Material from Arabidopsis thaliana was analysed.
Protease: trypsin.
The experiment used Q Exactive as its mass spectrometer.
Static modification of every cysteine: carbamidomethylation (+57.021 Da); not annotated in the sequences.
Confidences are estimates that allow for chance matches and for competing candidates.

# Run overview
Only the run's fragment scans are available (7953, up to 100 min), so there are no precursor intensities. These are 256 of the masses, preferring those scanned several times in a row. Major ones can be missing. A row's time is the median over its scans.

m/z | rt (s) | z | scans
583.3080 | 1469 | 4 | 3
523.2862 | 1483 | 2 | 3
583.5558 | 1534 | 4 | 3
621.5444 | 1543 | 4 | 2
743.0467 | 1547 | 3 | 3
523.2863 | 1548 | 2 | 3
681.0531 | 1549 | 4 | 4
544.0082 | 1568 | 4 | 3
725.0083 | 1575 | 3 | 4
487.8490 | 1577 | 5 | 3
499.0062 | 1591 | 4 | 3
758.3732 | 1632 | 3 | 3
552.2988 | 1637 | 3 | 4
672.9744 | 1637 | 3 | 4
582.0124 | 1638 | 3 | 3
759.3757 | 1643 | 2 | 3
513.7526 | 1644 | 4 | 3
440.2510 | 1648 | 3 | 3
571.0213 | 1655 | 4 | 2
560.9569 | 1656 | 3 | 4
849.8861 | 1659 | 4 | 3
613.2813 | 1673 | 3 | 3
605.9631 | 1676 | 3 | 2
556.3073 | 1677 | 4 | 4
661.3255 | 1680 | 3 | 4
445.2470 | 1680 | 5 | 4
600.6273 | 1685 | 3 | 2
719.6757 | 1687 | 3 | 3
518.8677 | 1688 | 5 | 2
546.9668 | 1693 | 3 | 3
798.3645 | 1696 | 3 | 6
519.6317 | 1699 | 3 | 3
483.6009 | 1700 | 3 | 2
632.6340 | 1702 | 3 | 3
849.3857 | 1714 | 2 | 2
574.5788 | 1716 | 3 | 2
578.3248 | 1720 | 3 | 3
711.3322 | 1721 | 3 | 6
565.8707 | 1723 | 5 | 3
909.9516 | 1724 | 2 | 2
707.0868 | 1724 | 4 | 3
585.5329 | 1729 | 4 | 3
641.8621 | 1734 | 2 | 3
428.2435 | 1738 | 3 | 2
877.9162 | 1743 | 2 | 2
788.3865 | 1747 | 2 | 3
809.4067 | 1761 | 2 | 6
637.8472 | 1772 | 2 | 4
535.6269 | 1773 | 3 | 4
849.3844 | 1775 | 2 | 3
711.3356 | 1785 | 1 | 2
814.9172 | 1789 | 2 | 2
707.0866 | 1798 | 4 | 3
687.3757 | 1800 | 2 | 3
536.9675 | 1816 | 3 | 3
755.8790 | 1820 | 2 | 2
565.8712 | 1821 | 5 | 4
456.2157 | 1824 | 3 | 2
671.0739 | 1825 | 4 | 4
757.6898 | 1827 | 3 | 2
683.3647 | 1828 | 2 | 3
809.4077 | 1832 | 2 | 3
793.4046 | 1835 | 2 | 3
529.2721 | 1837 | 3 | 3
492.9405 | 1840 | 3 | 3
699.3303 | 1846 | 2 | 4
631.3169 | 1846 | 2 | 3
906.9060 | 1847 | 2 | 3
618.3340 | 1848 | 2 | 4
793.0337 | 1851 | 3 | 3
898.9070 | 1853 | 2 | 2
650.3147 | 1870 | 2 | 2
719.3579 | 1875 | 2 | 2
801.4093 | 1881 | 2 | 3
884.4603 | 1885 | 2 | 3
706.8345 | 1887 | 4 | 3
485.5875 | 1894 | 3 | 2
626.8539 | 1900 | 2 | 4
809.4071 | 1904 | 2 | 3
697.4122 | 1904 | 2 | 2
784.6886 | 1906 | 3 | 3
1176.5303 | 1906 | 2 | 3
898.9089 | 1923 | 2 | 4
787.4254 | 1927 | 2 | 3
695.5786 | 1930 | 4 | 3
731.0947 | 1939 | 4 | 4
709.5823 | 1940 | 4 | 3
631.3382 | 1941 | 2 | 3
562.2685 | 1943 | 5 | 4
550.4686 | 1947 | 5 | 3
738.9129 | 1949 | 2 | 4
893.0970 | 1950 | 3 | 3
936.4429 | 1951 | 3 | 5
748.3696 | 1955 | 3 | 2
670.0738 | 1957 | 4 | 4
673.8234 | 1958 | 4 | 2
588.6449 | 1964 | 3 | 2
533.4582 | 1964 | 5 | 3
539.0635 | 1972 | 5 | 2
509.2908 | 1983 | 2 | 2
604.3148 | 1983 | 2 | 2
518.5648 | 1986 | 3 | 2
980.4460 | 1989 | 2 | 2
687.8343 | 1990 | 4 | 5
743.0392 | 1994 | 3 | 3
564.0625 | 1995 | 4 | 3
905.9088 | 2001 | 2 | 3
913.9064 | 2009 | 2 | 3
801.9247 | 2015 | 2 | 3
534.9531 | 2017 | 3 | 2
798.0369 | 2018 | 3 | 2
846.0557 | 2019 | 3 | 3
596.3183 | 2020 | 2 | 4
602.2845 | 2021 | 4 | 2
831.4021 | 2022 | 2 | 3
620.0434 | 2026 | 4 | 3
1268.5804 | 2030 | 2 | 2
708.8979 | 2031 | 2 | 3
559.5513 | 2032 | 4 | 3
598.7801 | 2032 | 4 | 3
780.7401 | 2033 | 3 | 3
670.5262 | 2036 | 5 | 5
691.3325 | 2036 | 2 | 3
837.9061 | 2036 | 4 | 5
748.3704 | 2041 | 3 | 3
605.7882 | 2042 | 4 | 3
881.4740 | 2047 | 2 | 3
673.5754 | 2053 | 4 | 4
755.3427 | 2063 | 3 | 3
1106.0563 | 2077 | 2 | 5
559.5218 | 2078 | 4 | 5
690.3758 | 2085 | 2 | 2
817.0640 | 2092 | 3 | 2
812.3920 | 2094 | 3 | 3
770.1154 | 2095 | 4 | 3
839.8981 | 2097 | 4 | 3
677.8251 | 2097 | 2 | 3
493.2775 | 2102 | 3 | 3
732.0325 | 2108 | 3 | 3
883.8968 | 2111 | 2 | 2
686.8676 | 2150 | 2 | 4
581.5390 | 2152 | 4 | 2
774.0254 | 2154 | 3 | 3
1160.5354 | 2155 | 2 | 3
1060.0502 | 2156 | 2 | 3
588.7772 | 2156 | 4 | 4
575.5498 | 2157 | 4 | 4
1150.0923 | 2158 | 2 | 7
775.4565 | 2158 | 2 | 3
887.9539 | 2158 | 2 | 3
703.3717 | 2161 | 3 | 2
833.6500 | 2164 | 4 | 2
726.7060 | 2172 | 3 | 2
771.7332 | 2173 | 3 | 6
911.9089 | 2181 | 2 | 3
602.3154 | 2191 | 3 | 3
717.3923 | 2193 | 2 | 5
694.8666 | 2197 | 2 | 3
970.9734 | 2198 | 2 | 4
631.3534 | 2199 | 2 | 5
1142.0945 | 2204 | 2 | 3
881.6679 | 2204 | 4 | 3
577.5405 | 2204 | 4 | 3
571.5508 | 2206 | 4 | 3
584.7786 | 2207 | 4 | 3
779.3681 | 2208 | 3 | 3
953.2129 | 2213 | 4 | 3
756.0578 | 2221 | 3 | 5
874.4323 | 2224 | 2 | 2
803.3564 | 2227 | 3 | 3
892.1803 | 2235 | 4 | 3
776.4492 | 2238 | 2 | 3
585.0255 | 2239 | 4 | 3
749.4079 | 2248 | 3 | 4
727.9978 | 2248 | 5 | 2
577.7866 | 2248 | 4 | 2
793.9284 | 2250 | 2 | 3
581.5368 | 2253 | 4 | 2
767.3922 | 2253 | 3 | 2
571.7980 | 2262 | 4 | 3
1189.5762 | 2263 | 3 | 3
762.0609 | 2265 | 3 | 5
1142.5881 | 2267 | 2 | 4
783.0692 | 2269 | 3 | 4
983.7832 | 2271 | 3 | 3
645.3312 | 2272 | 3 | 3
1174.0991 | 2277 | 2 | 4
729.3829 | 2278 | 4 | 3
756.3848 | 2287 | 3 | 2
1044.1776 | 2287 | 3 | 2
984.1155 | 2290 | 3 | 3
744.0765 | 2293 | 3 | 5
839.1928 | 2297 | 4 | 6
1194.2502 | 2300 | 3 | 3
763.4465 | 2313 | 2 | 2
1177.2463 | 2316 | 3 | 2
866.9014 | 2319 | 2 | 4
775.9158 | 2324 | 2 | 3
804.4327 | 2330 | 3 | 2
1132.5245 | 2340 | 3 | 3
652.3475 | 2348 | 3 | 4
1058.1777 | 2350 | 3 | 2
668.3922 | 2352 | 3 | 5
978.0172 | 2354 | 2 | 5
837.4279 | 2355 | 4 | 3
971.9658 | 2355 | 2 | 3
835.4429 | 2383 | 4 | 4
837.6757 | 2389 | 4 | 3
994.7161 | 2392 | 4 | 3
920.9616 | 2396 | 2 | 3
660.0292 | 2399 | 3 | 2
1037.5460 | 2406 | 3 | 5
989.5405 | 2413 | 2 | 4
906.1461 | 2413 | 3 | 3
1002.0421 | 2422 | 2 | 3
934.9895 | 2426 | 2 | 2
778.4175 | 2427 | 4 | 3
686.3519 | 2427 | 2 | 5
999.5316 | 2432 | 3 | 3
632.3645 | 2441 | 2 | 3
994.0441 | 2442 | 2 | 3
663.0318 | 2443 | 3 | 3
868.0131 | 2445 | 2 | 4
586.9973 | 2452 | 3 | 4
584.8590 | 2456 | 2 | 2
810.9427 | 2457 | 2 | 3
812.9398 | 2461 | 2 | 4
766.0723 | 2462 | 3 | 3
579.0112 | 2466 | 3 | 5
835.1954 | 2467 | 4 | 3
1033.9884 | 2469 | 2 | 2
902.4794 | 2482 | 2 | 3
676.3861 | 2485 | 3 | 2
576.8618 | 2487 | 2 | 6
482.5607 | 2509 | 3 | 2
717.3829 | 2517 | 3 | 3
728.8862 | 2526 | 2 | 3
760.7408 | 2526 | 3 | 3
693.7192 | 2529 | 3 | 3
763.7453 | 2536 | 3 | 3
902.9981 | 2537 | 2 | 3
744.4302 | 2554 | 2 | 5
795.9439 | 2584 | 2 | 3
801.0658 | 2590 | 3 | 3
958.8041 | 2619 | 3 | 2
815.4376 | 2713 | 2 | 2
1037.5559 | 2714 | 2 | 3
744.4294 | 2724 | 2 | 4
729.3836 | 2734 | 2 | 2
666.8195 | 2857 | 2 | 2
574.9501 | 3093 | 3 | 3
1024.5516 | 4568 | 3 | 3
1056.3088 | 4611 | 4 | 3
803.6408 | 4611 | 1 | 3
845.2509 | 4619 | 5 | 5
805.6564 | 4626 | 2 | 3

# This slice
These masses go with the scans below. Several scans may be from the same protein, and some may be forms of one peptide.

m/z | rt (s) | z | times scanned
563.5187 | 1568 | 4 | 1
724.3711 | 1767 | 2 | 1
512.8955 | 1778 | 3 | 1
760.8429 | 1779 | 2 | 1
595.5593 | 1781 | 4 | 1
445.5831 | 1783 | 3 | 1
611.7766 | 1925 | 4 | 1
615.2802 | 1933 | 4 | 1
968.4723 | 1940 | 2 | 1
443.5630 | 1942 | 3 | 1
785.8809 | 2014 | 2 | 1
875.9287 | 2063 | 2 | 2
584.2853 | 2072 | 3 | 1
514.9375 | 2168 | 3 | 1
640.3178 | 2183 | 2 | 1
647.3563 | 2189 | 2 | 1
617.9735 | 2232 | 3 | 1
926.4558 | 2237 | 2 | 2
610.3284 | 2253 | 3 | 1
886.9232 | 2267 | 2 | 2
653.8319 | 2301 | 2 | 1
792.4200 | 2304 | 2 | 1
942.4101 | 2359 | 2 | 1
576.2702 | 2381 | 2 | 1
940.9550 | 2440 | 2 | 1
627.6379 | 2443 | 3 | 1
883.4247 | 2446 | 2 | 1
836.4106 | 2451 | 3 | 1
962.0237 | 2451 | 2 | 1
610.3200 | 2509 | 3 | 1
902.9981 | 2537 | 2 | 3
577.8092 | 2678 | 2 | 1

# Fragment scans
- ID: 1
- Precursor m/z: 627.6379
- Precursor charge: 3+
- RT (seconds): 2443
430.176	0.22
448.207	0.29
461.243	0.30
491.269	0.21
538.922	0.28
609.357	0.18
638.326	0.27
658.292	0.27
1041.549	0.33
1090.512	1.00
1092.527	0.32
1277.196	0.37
Peptide: SSMAAVEIGGGPWFGTWK
Posterior probability: 0.60
Close rivals: another sequence or form [0.40]
From: Tocopherol cyclase, chloroplastic (VTE1, Q94FY7), if the peptide is right
Ion assignments: 430.176 b5-H2O, 461.243 y7 2+, 491.269 y4, 638.326 y5, 658.292 b7-H2O, 1092.527 y10

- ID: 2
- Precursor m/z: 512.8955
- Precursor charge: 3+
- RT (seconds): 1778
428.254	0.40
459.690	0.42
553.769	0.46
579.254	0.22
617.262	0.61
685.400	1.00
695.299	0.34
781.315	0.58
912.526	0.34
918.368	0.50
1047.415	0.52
Peptide: FGVSVEHSDSW[+15.9949]DR
Posterior probability: 0.70
Close rivals: another sequence or form [0.30]
From: 3-phosphoshikimate 1-carboxyvinyltransferase, chloroplastic (At2g45300, P05466), if the peptide is right
Ion assignments: 459.690 y7 2+, 579.254 y4, 617.262 y10 2+, 781.315 y6, 918.368 y7, 1047.415 y8

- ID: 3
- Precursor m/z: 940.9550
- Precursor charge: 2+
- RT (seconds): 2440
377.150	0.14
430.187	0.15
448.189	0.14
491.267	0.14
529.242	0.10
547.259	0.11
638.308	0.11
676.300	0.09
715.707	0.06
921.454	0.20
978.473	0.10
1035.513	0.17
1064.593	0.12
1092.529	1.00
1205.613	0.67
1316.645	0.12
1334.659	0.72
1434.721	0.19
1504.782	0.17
Peptide: SSMAAVEIGGGPWFGTWK
Posterior probability: 0.99
From: Tocopherol cyclase, chloroplastic (VTE1, Q94FY7)
Ion assignments: 377.150 b4, 448.189 b5, 491.267 y4, 529.242 b6-H2O, 547.259 b6, 676.300 b7, 921.454 y7, 978.473 y8, 1035.513 y9, 1092.529 y10, 1205.613 y11, 1316.645 y12-H2O, 1334.659 y12, 1504.782 y14

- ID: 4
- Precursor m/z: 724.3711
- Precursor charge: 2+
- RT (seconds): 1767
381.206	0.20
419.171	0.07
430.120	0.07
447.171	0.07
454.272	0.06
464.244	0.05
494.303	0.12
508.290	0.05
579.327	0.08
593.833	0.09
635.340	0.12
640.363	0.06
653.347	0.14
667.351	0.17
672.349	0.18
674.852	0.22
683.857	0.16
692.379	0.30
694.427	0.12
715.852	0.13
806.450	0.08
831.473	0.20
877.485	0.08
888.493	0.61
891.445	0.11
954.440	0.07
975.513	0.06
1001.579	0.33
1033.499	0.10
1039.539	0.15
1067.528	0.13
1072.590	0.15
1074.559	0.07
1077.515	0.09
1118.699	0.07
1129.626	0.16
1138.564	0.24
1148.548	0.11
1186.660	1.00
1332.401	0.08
Peptide: NM[+15.9949]GGALGHSLLAYK
Posterior probability: 0.99
From: Adenylosuccinate lyase (At4g18440, Q8RY94)
Ion assignments: 381.206 y3, 419.171 a5, 447.171 b5, 494.303 y4, 593.833 y12 2+, 667.351 y13 2+, 715.852 parent-NH3 2+, 831.473 y7, 888.493 y8, 954.440 b10, 1001.579 y9, 1039.539 a11, 1067.528 b11, 1129.626 y11, 1138.564 b12, 1186.660 y12

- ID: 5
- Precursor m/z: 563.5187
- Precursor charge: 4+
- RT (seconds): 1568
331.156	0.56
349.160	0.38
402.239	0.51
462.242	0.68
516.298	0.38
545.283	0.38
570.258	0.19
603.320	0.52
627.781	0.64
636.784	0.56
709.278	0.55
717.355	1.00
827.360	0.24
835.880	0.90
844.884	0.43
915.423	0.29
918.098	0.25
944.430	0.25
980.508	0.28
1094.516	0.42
Peptide: HPNITPGTDSHDYVNSNLNR
Posterior probability: 0.90
From: Polypyrimidine tract-binding protein homolog 3 (At1g43190, Q6ICX4)
Ion assignments: 331.156 b3-H2O, 349.160 b3, 402.239 y3, 462.242 b4, 516.298 y4, 545.283 b5-H2O, 570.258 b11-H2O 2+, 603.320 y5, 627.781 b12-H2O 2+, 636.784 b12 2+, 717.355 b7, 835.880 y15-H2O 2+, 844.884 y15 2+, 915.423 b9-H2O, 1094.516 y9

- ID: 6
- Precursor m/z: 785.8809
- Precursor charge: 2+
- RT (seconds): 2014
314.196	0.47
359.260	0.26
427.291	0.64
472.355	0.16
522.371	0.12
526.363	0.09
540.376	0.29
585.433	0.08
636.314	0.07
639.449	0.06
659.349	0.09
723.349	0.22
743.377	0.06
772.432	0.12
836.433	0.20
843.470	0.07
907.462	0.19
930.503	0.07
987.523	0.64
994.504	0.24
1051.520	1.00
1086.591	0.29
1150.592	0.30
Peptide: DTGFVGSALSSNM[+15.9949]IR
Posterior probability: 0.99
From: Selenium-binding protein 1 (SBP1, O23264)
Ion assignments: 636.314 y5, 659.349 y6-CH4SO, 723.349 y6, 772.432 y7-CH4SO, 836.433 y7, 843.470 y8-CH4SO, 907.462 y8, 930.503 y9-CH4SO, 987.523 y10-CH4SO, 994.504 y9, 1051.520 y10, 1086.591 y11-CH4SO, 1150.592 y11

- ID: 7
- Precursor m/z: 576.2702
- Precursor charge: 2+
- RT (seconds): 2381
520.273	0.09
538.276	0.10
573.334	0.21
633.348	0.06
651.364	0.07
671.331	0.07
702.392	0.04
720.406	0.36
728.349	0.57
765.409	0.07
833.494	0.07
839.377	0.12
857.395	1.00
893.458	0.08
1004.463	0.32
Peptide: FFEGWYFR
Posterior probability: 0.99
From: Tocopherol cyclase, chloroplastic (VTE1, Q94FY7)
Ion assignments: 671.331 y4, 728.349 y5, 839.377 y6-H2O, 857.395 y6, 1004.463 y7

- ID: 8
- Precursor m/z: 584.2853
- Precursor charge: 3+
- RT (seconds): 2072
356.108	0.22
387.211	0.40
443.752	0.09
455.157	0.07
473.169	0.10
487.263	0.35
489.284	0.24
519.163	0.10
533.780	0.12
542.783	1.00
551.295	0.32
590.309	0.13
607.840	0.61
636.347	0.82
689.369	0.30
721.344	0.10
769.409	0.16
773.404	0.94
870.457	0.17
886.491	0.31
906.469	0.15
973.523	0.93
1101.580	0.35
Peptide: EDEYLQSLHFNSLR
Posterior probability: 0.99
From: ATP sulfurylase 2 (APS2, Q43870)
Ion assignments: 356.108 b3-H2O, 387.211 y6 2+, 443.752 y7 2+, 487.263 y8 2+, 489.284 y4, 542.783 y9-NH3 2+, 551.295 y9 2+, 607.840 y10 2+, 636.347 y5, 689.369 y11 2+, 773.404 y6, 886.491 y7, 973.523 y8, 1101.580 y9

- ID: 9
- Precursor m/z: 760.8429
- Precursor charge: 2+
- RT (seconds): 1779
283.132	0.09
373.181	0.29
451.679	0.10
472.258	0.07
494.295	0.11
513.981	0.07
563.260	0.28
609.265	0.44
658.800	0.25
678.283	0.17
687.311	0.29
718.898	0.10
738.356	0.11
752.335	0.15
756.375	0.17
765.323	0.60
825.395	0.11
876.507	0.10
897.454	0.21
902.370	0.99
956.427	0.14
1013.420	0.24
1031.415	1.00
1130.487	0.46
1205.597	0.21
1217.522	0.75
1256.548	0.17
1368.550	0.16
Peptide: FGVSVEHSDSWDR
Posterior probability: 0.99
From: 3-phosphoshikimate 1-carboxyvinyltransferase, chloroplastic (At2g45300, P05466)
Ion assignments: 472.258 b5-H2O, 563.260 y4, 609.265 y10 2+, 658.800 y11 2+, 678.283 y5, 687.311 y12 2+, 738.356 b7-H2O, 752.335 parent-NH3 2+, 756.375 b7, 765.323 y6, 825.395 b8-H2O, 902.370 y7, 1013.420 y8-H2O, 1031.415 y8, 1130.487 y9, 1217.522 y10

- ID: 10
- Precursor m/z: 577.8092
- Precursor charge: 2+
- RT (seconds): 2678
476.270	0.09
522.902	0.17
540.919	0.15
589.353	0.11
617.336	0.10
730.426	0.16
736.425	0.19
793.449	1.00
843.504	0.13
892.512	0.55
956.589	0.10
Peptide: DFVGFLESLK
Posterior probability: 0.99
From: Dihydrofolate synthetase (DHFS, F4JYE9)
Ion assignments: 476.270 y4, 589.353 y5, 736.425 y6, 793.449 y7, 892.512 y8
Probable second peptide in the scan: VPLILGIWGGK (2+, m/z 576.86): 617.336 y6, 730.426 y7, 843.504 y8, 956.589 y9

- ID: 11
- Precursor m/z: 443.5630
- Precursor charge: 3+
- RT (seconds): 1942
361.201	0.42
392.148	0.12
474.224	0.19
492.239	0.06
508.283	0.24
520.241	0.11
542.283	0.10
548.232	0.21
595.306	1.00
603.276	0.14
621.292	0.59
Peptide: TKEDFISFVDK
Posterior probability: 0.99
From: Protein disulfide isomerase-like 1-1 (PDIL1-1, Q9XI01)
Ion assignments: 361.201 y3, 392.148 int(EDF), 474.224 b4, 508.283 y4, 520.241 int(KEDF), 595.306 y5, 603.276 b5-H2O, 621.292 b5

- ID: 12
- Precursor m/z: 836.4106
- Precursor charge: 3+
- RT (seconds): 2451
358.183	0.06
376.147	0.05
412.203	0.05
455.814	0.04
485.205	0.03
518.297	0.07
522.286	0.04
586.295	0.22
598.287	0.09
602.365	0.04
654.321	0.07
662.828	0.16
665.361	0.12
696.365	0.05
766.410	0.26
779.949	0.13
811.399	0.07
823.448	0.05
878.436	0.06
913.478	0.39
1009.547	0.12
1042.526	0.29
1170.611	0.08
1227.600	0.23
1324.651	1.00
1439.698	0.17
Peptide: SGDLPQPIM[+15.9949]LDPGQEFTFTIER
Posterior probability: 0.90
From: Plastidial pyruvate kinase 2 (PKP2, Q9FLW9)
Ion assignments: 358.183 int(PIM[+15.9949]), 518.297 y4, 586.295 int(PIM[+15.9949]LD), 598.287 b6, 654.321 y11-NH3 2+, 662.828 y11 2+, 665.361 y5, 766.410 y6, 913.478 y7, 1042.526 y8, 1227.600 y10, 1324.651 y11, 1439.698 y12

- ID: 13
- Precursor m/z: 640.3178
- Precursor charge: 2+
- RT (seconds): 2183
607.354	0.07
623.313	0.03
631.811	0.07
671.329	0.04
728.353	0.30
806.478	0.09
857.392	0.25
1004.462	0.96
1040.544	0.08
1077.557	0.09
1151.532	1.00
Relative to scan 7, this peptide measures about 128.10 Da heavier. Shared peaks include scan 7's y4, y5, y6 and y7.
Peptide: KFFEGWYFR
Posterior probability: 0.99
From: Tocopherol cyclase, chloroplastic (VTE1, Q94FY7)
Ion assignments: 671.329 y4, 728.353 y5, 857.392 y6, 1004.462 y7, 1151.532 y8

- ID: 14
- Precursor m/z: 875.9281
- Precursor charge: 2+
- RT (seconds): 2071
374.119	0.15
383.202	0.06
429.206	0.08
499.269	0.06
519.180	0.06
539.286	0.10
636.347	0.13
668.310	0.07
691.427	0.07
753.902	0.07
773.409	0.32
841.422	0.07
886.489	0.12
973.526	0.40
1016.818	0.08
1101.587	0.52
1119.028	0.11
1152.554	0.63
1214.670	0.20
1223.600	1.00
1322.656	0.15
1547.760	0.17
Same neutral mass as scan 8, at another charge and at about the same time. Shared peaks include that scan's y5, y6, y7, y8 and y9.
Peptide: EDEYLQSLHFNSLR
Posterior probability: 0.99
From: ATP sulfurylase 2 (APS2, Q43870)
Ion assignments: 374.119 b3, 519.180 b4-H2O, 636.347 y5, 753.902 y12 2+, 773.409 y6, 886.489 y7, 973.526 y8, 1101.587 y9, 1214.670 y10

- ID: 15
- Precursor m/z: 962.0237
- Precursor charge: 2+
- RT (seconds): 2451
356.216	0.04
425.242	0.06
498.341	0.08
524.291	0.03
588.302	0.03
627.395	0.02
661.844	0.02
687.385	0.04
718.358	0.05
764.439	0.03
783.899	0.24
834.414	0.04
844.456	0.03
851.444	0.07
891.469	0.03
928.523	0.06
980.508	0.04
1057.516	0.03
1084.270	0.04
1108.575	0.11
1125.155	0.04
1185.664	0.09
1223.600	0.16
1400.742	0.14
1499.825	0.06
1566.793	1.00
Peptide: unassigned

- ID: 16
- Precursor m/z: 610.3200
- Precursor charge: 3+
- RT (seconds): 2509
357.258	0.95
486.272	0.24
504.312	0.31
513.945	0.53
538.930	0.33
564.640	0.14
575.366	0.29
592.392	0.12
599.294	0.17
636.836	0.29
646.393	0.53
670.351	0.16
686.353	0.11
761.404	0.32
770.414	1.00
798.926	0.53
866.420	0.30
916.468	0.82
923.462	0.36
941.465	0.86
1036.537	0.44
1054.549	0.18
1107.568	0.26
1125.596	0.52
Peptide: TSTPGIFAIGDVAAFPLK, carrying an aluminium ion in place of three protons (+23.958 Da) at an undetermined site
Posterior probability: 0.40
Close rivals: another sequence or form [0.60]
From: Monodehydroascorbate reductase, chloroplastic/mitochondrial (MDAR5, P92947), if the peptide is right
Ion assignments: 486.272 int(PGIFA), 504.312 y4, 513.945 y15 3+, 575.366 y5, 636.836 y12 2+, 646.393 y6, 686.353 b7-H2O, 761.404 y15-H2O 2+, 770.414 y15 2+, 866.420 y8-H2O, 923.462 y9-H2O, 941.465 y9, 1036.537 y10-H2O, 1054.549 y10, 1107.568 y11-H2O, 1125.596 y11

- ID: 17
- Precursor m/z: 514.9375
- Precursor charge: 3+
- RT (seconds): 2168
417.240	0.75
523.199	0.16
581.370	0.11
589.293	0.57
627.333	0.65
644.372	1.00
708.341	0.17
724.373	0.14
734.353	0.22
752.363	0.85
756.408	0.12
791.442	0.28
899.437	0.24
Peptide: KTFPDYFQVLER
Posterior probability: 0.90
From: 3-phosphoshikimate 1-carboxyvinyltransferase, chloroplastic (At2g45300, P05466)
Ion assignments: 417.240 y3, 589.293 b5, 644.372 y5, 734.353 b6-H2O, 752.363 b6, 791.442 y6, 899.437 b7

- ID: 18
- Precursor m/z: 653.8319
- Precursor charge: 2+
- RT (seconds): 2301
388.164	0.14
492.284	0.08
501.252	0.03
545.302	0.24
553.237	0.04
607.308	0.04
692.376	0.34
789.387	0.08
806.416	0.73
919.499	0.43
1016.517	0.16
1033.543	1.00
Peptide: SWNLNFGELAR
Posterior probability: 0.99
From: 6-phosphogluconate dehydrogenase, decarboxylating 1, chloroplastic (PGD1, Q9SH69)
Ion assignments: 388.164 b3, 501.252 b4, 545.302 y5, 692.376 y6, 789.387 y7-NH3, 806.416 y7, 919.499 y8, 1016.517 y9-NH3, 1033.543 y9

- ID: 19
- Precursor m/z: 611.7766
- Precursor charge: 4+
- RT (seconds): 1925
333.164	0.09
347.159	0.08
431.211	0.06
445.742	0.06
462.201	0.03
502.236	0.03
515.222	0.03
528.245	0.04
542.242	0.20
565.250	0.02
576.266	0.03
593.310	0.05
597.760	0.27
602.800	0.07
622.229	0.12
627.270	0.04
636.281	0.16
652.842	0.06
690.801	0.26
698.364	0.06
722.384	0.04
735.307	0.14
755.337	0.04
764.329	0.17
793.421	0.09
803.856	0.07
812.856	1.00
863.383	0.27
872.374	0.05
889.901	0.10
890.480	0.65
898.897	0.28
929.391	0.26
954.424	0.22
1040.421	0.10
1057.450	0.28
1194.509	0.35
Peptide: VSEGFQATPFWHQGHICDDGR
Posterior probability: 0.99
From: Tocopherol cyclase, chloroplastic (VTE1, Q94FY7)
Ion assignments: 431.211 int(PFW), 462.201 y4, 502.236 b5-H2O, 542.242 y13 3+, 565.250 y19 4+, 597.760 y10 2+, 622.229 y5, 690.801 y11 2+, 735.307 y6, 755.337 y12-H2O 2+, 764.329 y12 2+, 803.856 y13-H2O 2+, 812.856 y13 2+, 863.383 y14 2+, 872.374 y7, 889.901 y15-H2O 2+, 898.897 y15 2+, 929.391 y8, 954.424 y16-NH3 2+, 1040.421 y9-NH3, 1057.450 y9, 1194.509 y10

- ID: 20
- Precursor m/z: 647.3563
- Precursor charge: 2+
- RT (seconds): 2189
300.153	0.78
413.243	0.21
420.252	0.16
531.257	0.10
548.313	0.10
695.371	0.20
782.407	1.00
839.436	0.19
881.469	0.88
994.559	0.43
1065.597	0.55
Peptide: DLALVSFQSVSK
Posterior probability: 0.99
From: Alanine aminotransferase 1, mitochondrial (ALAAT1, F4I7I0)
Ion assignments: 300.153 b3, 413.243 b4, 420.252 y4, 548.313 y5, 695.371 y6, 782.407 y7, 881.469 y8, 994.559 y9, 1065.597 y10

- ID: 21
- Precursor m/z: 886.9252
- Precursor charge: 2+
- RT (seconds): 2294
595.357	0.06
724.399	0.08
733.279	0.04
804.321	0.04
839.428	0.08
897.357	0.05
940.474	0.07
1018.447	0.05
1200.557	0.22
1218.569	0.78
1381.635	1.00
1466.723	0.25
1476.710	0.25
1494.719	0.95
Peptide: SLLTAHTDTYDYLPY
Posterior probability: 0.90
From: Monodehydroascorbate reductase, chloroplastic/mitochondrial (MDAR5, P92947)
Ion assignments: 724.399 b7, 839.428 b8, 940.474 b9, 1200.557 b11-H2O, 1218.569 b11, 1381.635 b12, 1466.723 a13, 1476.710 b13-H2O, 1494.719 b13

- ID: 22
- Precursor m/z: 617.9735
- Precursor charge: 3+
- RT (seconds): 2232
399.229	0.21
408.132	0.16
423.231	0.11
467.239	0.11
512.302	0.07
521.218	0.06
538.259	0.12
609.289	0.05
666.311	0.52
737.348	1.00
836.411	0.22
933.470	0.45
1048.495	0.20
Peptide: GIEVIYEDPVAGADFEK
Posterior probability: 0.99
From: Monodehydroascorbate reductase, chloroplastic/mitochondrial (MDAR5, P92947)
Ion assignments: 399.229 b4, 423.231 y3, 467.239 y9 2+, 512.302 b5, 521.218 y4-NH3, 538.259 y4, 609.289 y5, 666.311 y6, 737.348 y7, 836.411 y8, 933.470 y9, 1048.495 y10

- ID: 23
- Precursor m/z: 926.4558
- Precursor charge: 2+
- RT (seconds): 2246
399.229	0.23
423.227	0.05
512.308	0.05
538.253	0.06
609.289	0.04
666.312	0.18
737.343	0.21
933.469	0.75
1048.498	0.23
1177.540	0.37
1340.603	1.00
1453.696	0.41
Same neutral mass as scan 22, at another charge and at about the same time. The peaks in common include that scan's b5, y3, y4, y5, y6, y7, y9 and y10.
Peptide: GIEVIYEDPVAGADFEK
Posterior probability: 0.99
From: Monodehydroascorbate reductase, chloroplastic/mitochondrial (MDAR5, P92947)
Ion assignments: 399.229 b4, 423.227 y3, 512.308 b5, 538.253 y4, 609.289 y5, 666.312 y6, 737.343 y7, 933.469 y9, 1048.498 y10, 1177.540 y11, 1340.603 y12, 1453.696 y13

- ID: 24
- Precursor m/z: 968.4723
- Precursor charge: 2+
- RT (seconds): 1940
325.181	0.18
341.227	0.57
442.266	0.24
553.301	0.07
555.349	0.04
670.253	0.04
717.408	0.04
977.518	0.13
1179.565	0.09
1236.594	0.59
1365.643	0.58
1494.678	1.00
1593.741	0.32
Peptide: LGATVEEGSDYCVITPPK
Posterior probability: 0.90
From: 3-phosphoshikimate 1-carboxyvinyltransferase, chloroplastic (At2g45300, P05466)
Ion assignments: 325.181 b4-H2O, 442.266 b5, 553.301 b6-H2O, 555.349 y5, 977.518 y8, 1179.565 y10, 1236.594 y11, 1365.643 y12, 1494.678 b14, 1593.741 y14

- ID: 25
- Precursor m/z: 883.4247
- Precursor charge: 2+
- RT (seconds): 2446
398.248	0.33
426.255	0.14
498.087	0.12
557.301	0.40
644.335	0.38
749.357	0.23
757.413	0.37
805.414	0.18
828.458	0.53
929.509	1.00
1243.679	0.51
Peptide: DFEMSNLTALSPLDGR
Posterior probability: 0.90
From: a variant or close relative of Adenylosuccinate lyase (At4g18440, Q8RY94)
Ion assignments: 557.301 y5, 644.335 y6, 757.413 y7, 828.458 y8, 929.509 y9, 1243.679 y12

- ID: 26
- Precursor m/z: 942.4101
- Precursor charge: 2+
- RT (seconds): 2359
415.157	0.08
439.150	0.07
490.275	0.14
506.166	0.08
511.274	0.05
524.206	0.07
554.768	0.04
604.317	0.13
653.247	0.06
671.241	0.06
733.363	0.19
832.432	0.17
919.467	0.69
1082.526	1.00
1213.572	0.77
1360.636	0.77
Peptide: ESFCFMYSVENPAFR
Posterior probability: 0.99
From: Tocopherol cyclase, chloroplastic (VTE1, Q94FY7)
Ion assignments: 439.150 int(CFM), 490.275 y4, 506.166 b4-H2O, 604.317 y5, 653.247 b5-H2O, 671.241 b5, 733.363 y6, 832.432 y7, 919.467 y8, 1082.526 y9, 1213.572 y10, 1360.636 y11

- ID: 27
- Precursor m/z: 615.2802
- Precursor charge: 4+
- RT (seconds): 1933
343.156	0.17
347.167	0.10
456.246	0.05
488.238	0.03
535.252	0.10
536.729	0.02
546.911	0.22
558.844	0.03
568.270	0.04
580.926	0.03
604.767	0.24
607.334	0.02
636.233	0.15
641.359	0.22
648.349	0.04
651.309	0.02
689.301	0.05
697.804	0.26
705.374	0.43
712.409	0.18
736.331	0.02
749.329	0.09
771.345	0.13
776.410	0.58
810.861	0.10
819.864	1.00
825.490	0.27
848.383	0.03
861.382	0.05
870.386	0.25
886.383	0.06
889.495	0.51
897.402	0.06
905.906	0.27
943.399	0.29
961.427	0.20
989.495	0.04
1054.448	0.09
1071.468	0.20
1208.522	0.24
Peptide: no confident match

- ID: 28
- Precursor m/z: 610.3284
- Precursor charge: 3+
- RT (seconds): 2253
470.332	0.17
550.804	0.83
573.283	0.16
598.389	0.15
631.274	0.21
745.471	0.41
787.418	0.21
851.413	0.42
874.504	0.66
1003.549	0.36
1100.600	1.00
Peptide: GVLVESGSPEEFQLLPK
Posterior probability: 0.90
From: Monodehydroascorbate reductase, chloroplastic/mitochondrial (MDAR5, P92947)
Ion assignments: 470.332 y4, 550.804 y9 2+, 598.389 y5, 631.274 int(PEEFQ), 874.504 y7, 1003.549 y8, 1100.600 y9

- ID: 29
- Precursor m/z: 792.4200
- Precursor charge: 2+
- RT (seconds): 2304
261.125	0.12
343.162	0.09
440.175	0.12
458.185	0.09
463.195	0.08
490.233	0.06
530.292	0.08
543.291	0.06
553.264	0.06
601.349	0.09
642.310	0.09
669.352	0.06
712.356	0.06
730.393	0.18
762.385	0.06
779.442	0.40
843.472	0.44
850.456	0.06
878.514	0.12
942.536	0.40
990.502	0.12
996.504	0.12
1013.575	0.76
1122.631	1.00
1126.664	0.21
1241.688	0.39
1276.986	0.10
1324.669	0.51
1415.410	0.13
Peptide: ENVDIAVIEAGLGGAR
Posterior probability: 0.90
From: Dihydrofolate synthetase (DHFS, F4JYE9)
Ion assignments: 343.162 b3, 440.175 b4-H2O, 458.185 b4, 553.264 b5-H2O, 601.349 y7, 642.310 b6, 730.393 y8, 843.472 y9, 942.536 y10, 1013.575 y11, 1126.664 y12, 1241.688 y13

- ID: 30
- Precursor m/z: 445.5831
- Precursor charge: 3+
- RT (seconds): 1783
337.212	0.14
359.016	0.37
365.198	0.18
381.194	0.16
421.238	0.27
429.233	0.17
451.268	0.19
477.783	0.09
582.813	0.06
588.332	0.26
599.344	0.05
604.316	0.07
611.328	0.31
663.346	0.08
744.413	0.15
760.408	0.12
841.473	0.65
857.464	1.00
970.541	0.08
Peptide: IGGHLP[+15.9949]GVHYIR
Posterior probability: 0.55
Close rivals: IGGH[+15.9949]LPGVHYIR [0.10]; IGGHLPGVH[+15.9949]YIR [0.05]; another sequence or form [0.30]
From: Monodehydroascorbate reductase, chloroplastic/mitochondrial (MDAR5, P92947), if the peptide is right
Ion assignments (first sequence): 365.198 b4, 429.233 y7 2+, 451.268 y3, 582.813 y10 2+, 588.332 y4, 611.328 y11 2+, 744.413 y6, 857.464 y7, 970.541 y8

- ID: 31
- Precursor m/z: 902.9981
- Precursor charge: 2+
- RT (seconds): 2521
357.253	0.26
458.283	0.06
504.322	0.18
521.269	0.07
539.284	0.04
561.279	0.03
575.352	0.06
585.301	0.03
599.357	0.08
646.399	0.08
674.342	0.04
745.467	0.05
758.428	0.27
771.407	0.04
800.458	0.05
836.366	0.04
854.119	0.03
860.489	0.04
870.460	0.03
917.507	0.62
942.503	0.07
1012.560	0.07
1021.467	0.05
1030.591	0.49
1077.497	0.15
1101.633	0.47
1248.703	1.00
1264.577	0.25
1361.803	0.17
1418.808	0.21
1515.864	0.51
Peptide: TSTPGIFAIGDVAAFPLK
Posterior probability: 0.99
From: Monodehydroascorbate reductase, chloroplastic/mitochondrial (MDAR5, P92947)
Ion assignments: 357.253 y3, 504.322 y4, 539.284 b6-H2O, 575.352 y5, 599.357 int(PGIFAI), 646.399 y6, 745.467 y7, 758.428 y15 2+, 800.458 y16-NH3 2+, 860.489 y8, 870.460 b9-H2O, 917.507 y9, 1030.591 y10, 1101.633 y11, 1248.703 y12, 1361.803 y13, 1418.808 y14, 1515.864 y15

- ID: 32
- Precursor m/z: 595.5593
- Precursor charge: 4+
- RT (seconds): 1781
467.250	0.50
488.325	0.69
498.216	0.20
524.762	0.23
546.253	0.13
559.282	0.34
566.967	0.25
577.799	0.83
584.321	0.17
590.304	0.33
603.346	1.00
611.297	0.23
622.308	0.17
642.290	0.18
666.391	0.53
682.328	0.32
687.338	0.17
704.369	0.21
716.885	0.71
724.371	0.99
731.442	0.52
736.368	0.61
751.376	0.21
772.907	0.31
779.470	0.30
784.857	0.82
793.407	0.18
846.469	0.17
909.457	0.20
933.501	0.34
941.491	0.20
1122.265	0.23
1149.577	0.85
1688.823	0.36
Peptide: AHASMLAHQGLITDSDKDSILR
Posterior probability: 0.99
From: Argininosuccinate lyase, chloroplastic (At5g10920, Q9LEU8)
Ion assignments: 467.250 y8 2+, 488.325 y4, 498.216 b5, 524.762 y9 2+, 559.282 b11 2+, 577.799 y21 4+, 590.304 y16 3+, 603.346 y5, 611.297 b6, 682.328 b7, 716.885 y13 2+, 724.371 y20 3+, 731.442 y6, 846.469 y7, 933.501 y8, 941.491 y17 2+, 1149.577 y10

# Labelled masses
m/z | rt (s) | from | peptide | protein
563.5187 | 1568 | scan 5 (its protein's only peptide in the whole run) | HPNITPGTDSHDYVNSNLNR | At1g43190 (rests on one peptide)
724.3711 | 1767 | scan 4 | NM[+15.9949]GGALGHSLLAYK | Adenylosuccinate lyase (Q8RY94)
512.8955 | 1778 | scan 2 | FGVSVEHSDSW[+15.9949]DR (uncertain) | At2g45300, if the peptide is right
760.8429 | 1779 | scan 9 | FGVSVEHSDSWDR | At2g45300
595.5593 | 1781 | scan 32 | AHASMLAHQGLITDSDKDSILR | At5g10920
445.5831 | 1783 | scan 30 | IGGHLP[+15.9949]GVHYIR (uncertain) | MDAR5, if the peptide is right
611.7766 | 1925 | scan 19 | VSEGFQATPFWHQGHICDDGR | VTE1
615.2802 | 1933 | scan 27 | no label | -
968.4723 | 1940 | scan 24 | LGATVEEGSDYCVITPPK | At2g45300
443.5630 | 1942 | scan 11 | TKEDFISFVDK | PDIL1-1
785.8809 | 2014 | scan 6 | DTGFVGSALSSNM[+15.9949]IR | SBP1
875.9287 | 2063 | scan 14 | EDEYLQSLHFNSLR | APS2
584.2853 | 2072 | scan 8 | EDEYLQSLHFNSLR | APS2
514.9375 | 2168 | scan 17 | KTFPDYFQVLER | At2g45300
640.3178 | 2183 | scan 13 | KFFEGWYFR | VTE1
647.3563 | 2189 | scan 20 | DLALVSFQSVSK | ALAAT1
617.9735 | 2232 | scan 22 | GIEVIYEDPVAGADFEK | MDAR5
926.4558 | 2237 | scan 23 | GIEVIYEDPVAGADFEK | MDAR5
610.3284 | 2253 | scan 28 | GVLVESGSPEEFQLLPK | MDAR5
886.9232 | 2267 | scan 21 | SLLTAHTDTYDYLPY | MDAR5
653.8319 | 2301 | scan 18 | SWNLNFGELAR | PGD1
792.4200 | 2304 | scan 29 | ENVDIAVIEAGLGGAR | DHFS
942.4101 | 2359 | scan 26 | ESFCFMYSVENPAFR | VTE1
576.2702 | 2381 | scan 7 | FFEGWYFR | VTE1
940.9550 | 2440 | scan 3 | SSMAAVEIGGGPWFGTWK | VTE1
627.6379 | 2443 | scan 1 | SSMAAVEIGGGPWFGTWK (uncertain) | VTE1, if the peptide is right
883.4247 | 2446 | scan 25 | DFEMSNLTALSPLDGR | a variant or close relative of Adenylosuccinate lyase (Q8RY94)
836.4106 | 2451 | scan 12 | SGDLPQPIM[+15.9949]LDPGQEFTFTIER | PKP2
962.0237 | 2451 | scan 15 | no label | -
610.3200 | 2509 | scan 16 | TSTPGIFAIGDVAAFPLK and an aluminium ion in place of three protons (+23.958 Da), position not fixed by the fragments (only a guess) | MDAR5, if the peptide is right
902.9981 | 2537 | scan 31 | TSTPGIFAIGDVAAFPLK | MDAR5
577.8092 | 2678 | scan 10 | DFVGFLESLK | DHFS

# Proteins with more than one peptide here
- Scans 3, 7, 13, 19 and 26: 5 peptides of Tocopherol cyclase, chloroplastic (VTE1, Q94FY7). These scans cover residues 90-98, 106-120, 195-215 and 436-453 of its 488 residues. Scan 1 may belong here too.
- Scans 4 and 25: 2 peptides of Adenylosuccinate lyase (At4g18440, Q8RY94) or of its close relatives.
- Scans 9, 17 and 24: 3 peptides of 3-phosphoshikimate 1-carboxyvinyltransferase, chloroplastic (At2g45300, P05466). These scans cover residues 296-308, 449-466 and 505-516 of its 520 residues. Scan 2 may belong here too.
- Scans 10 and 29: 2 peptides of Dihydrofolate synthetase (DHFS, F4JYE9). These scans cover residues 47-56 and 189-204 of its 530 residues.
- Scans 21, 22, 23, 28 and 31: 4 peptides of Monodehydroascorbate reductase, chloroplastic/mitochondrial (MDAR5, P92947). These scans cover residues 143-159, 341-358, 382-396 and 445-461 of its 493 residues. Scans 16 and 30 may belong here too.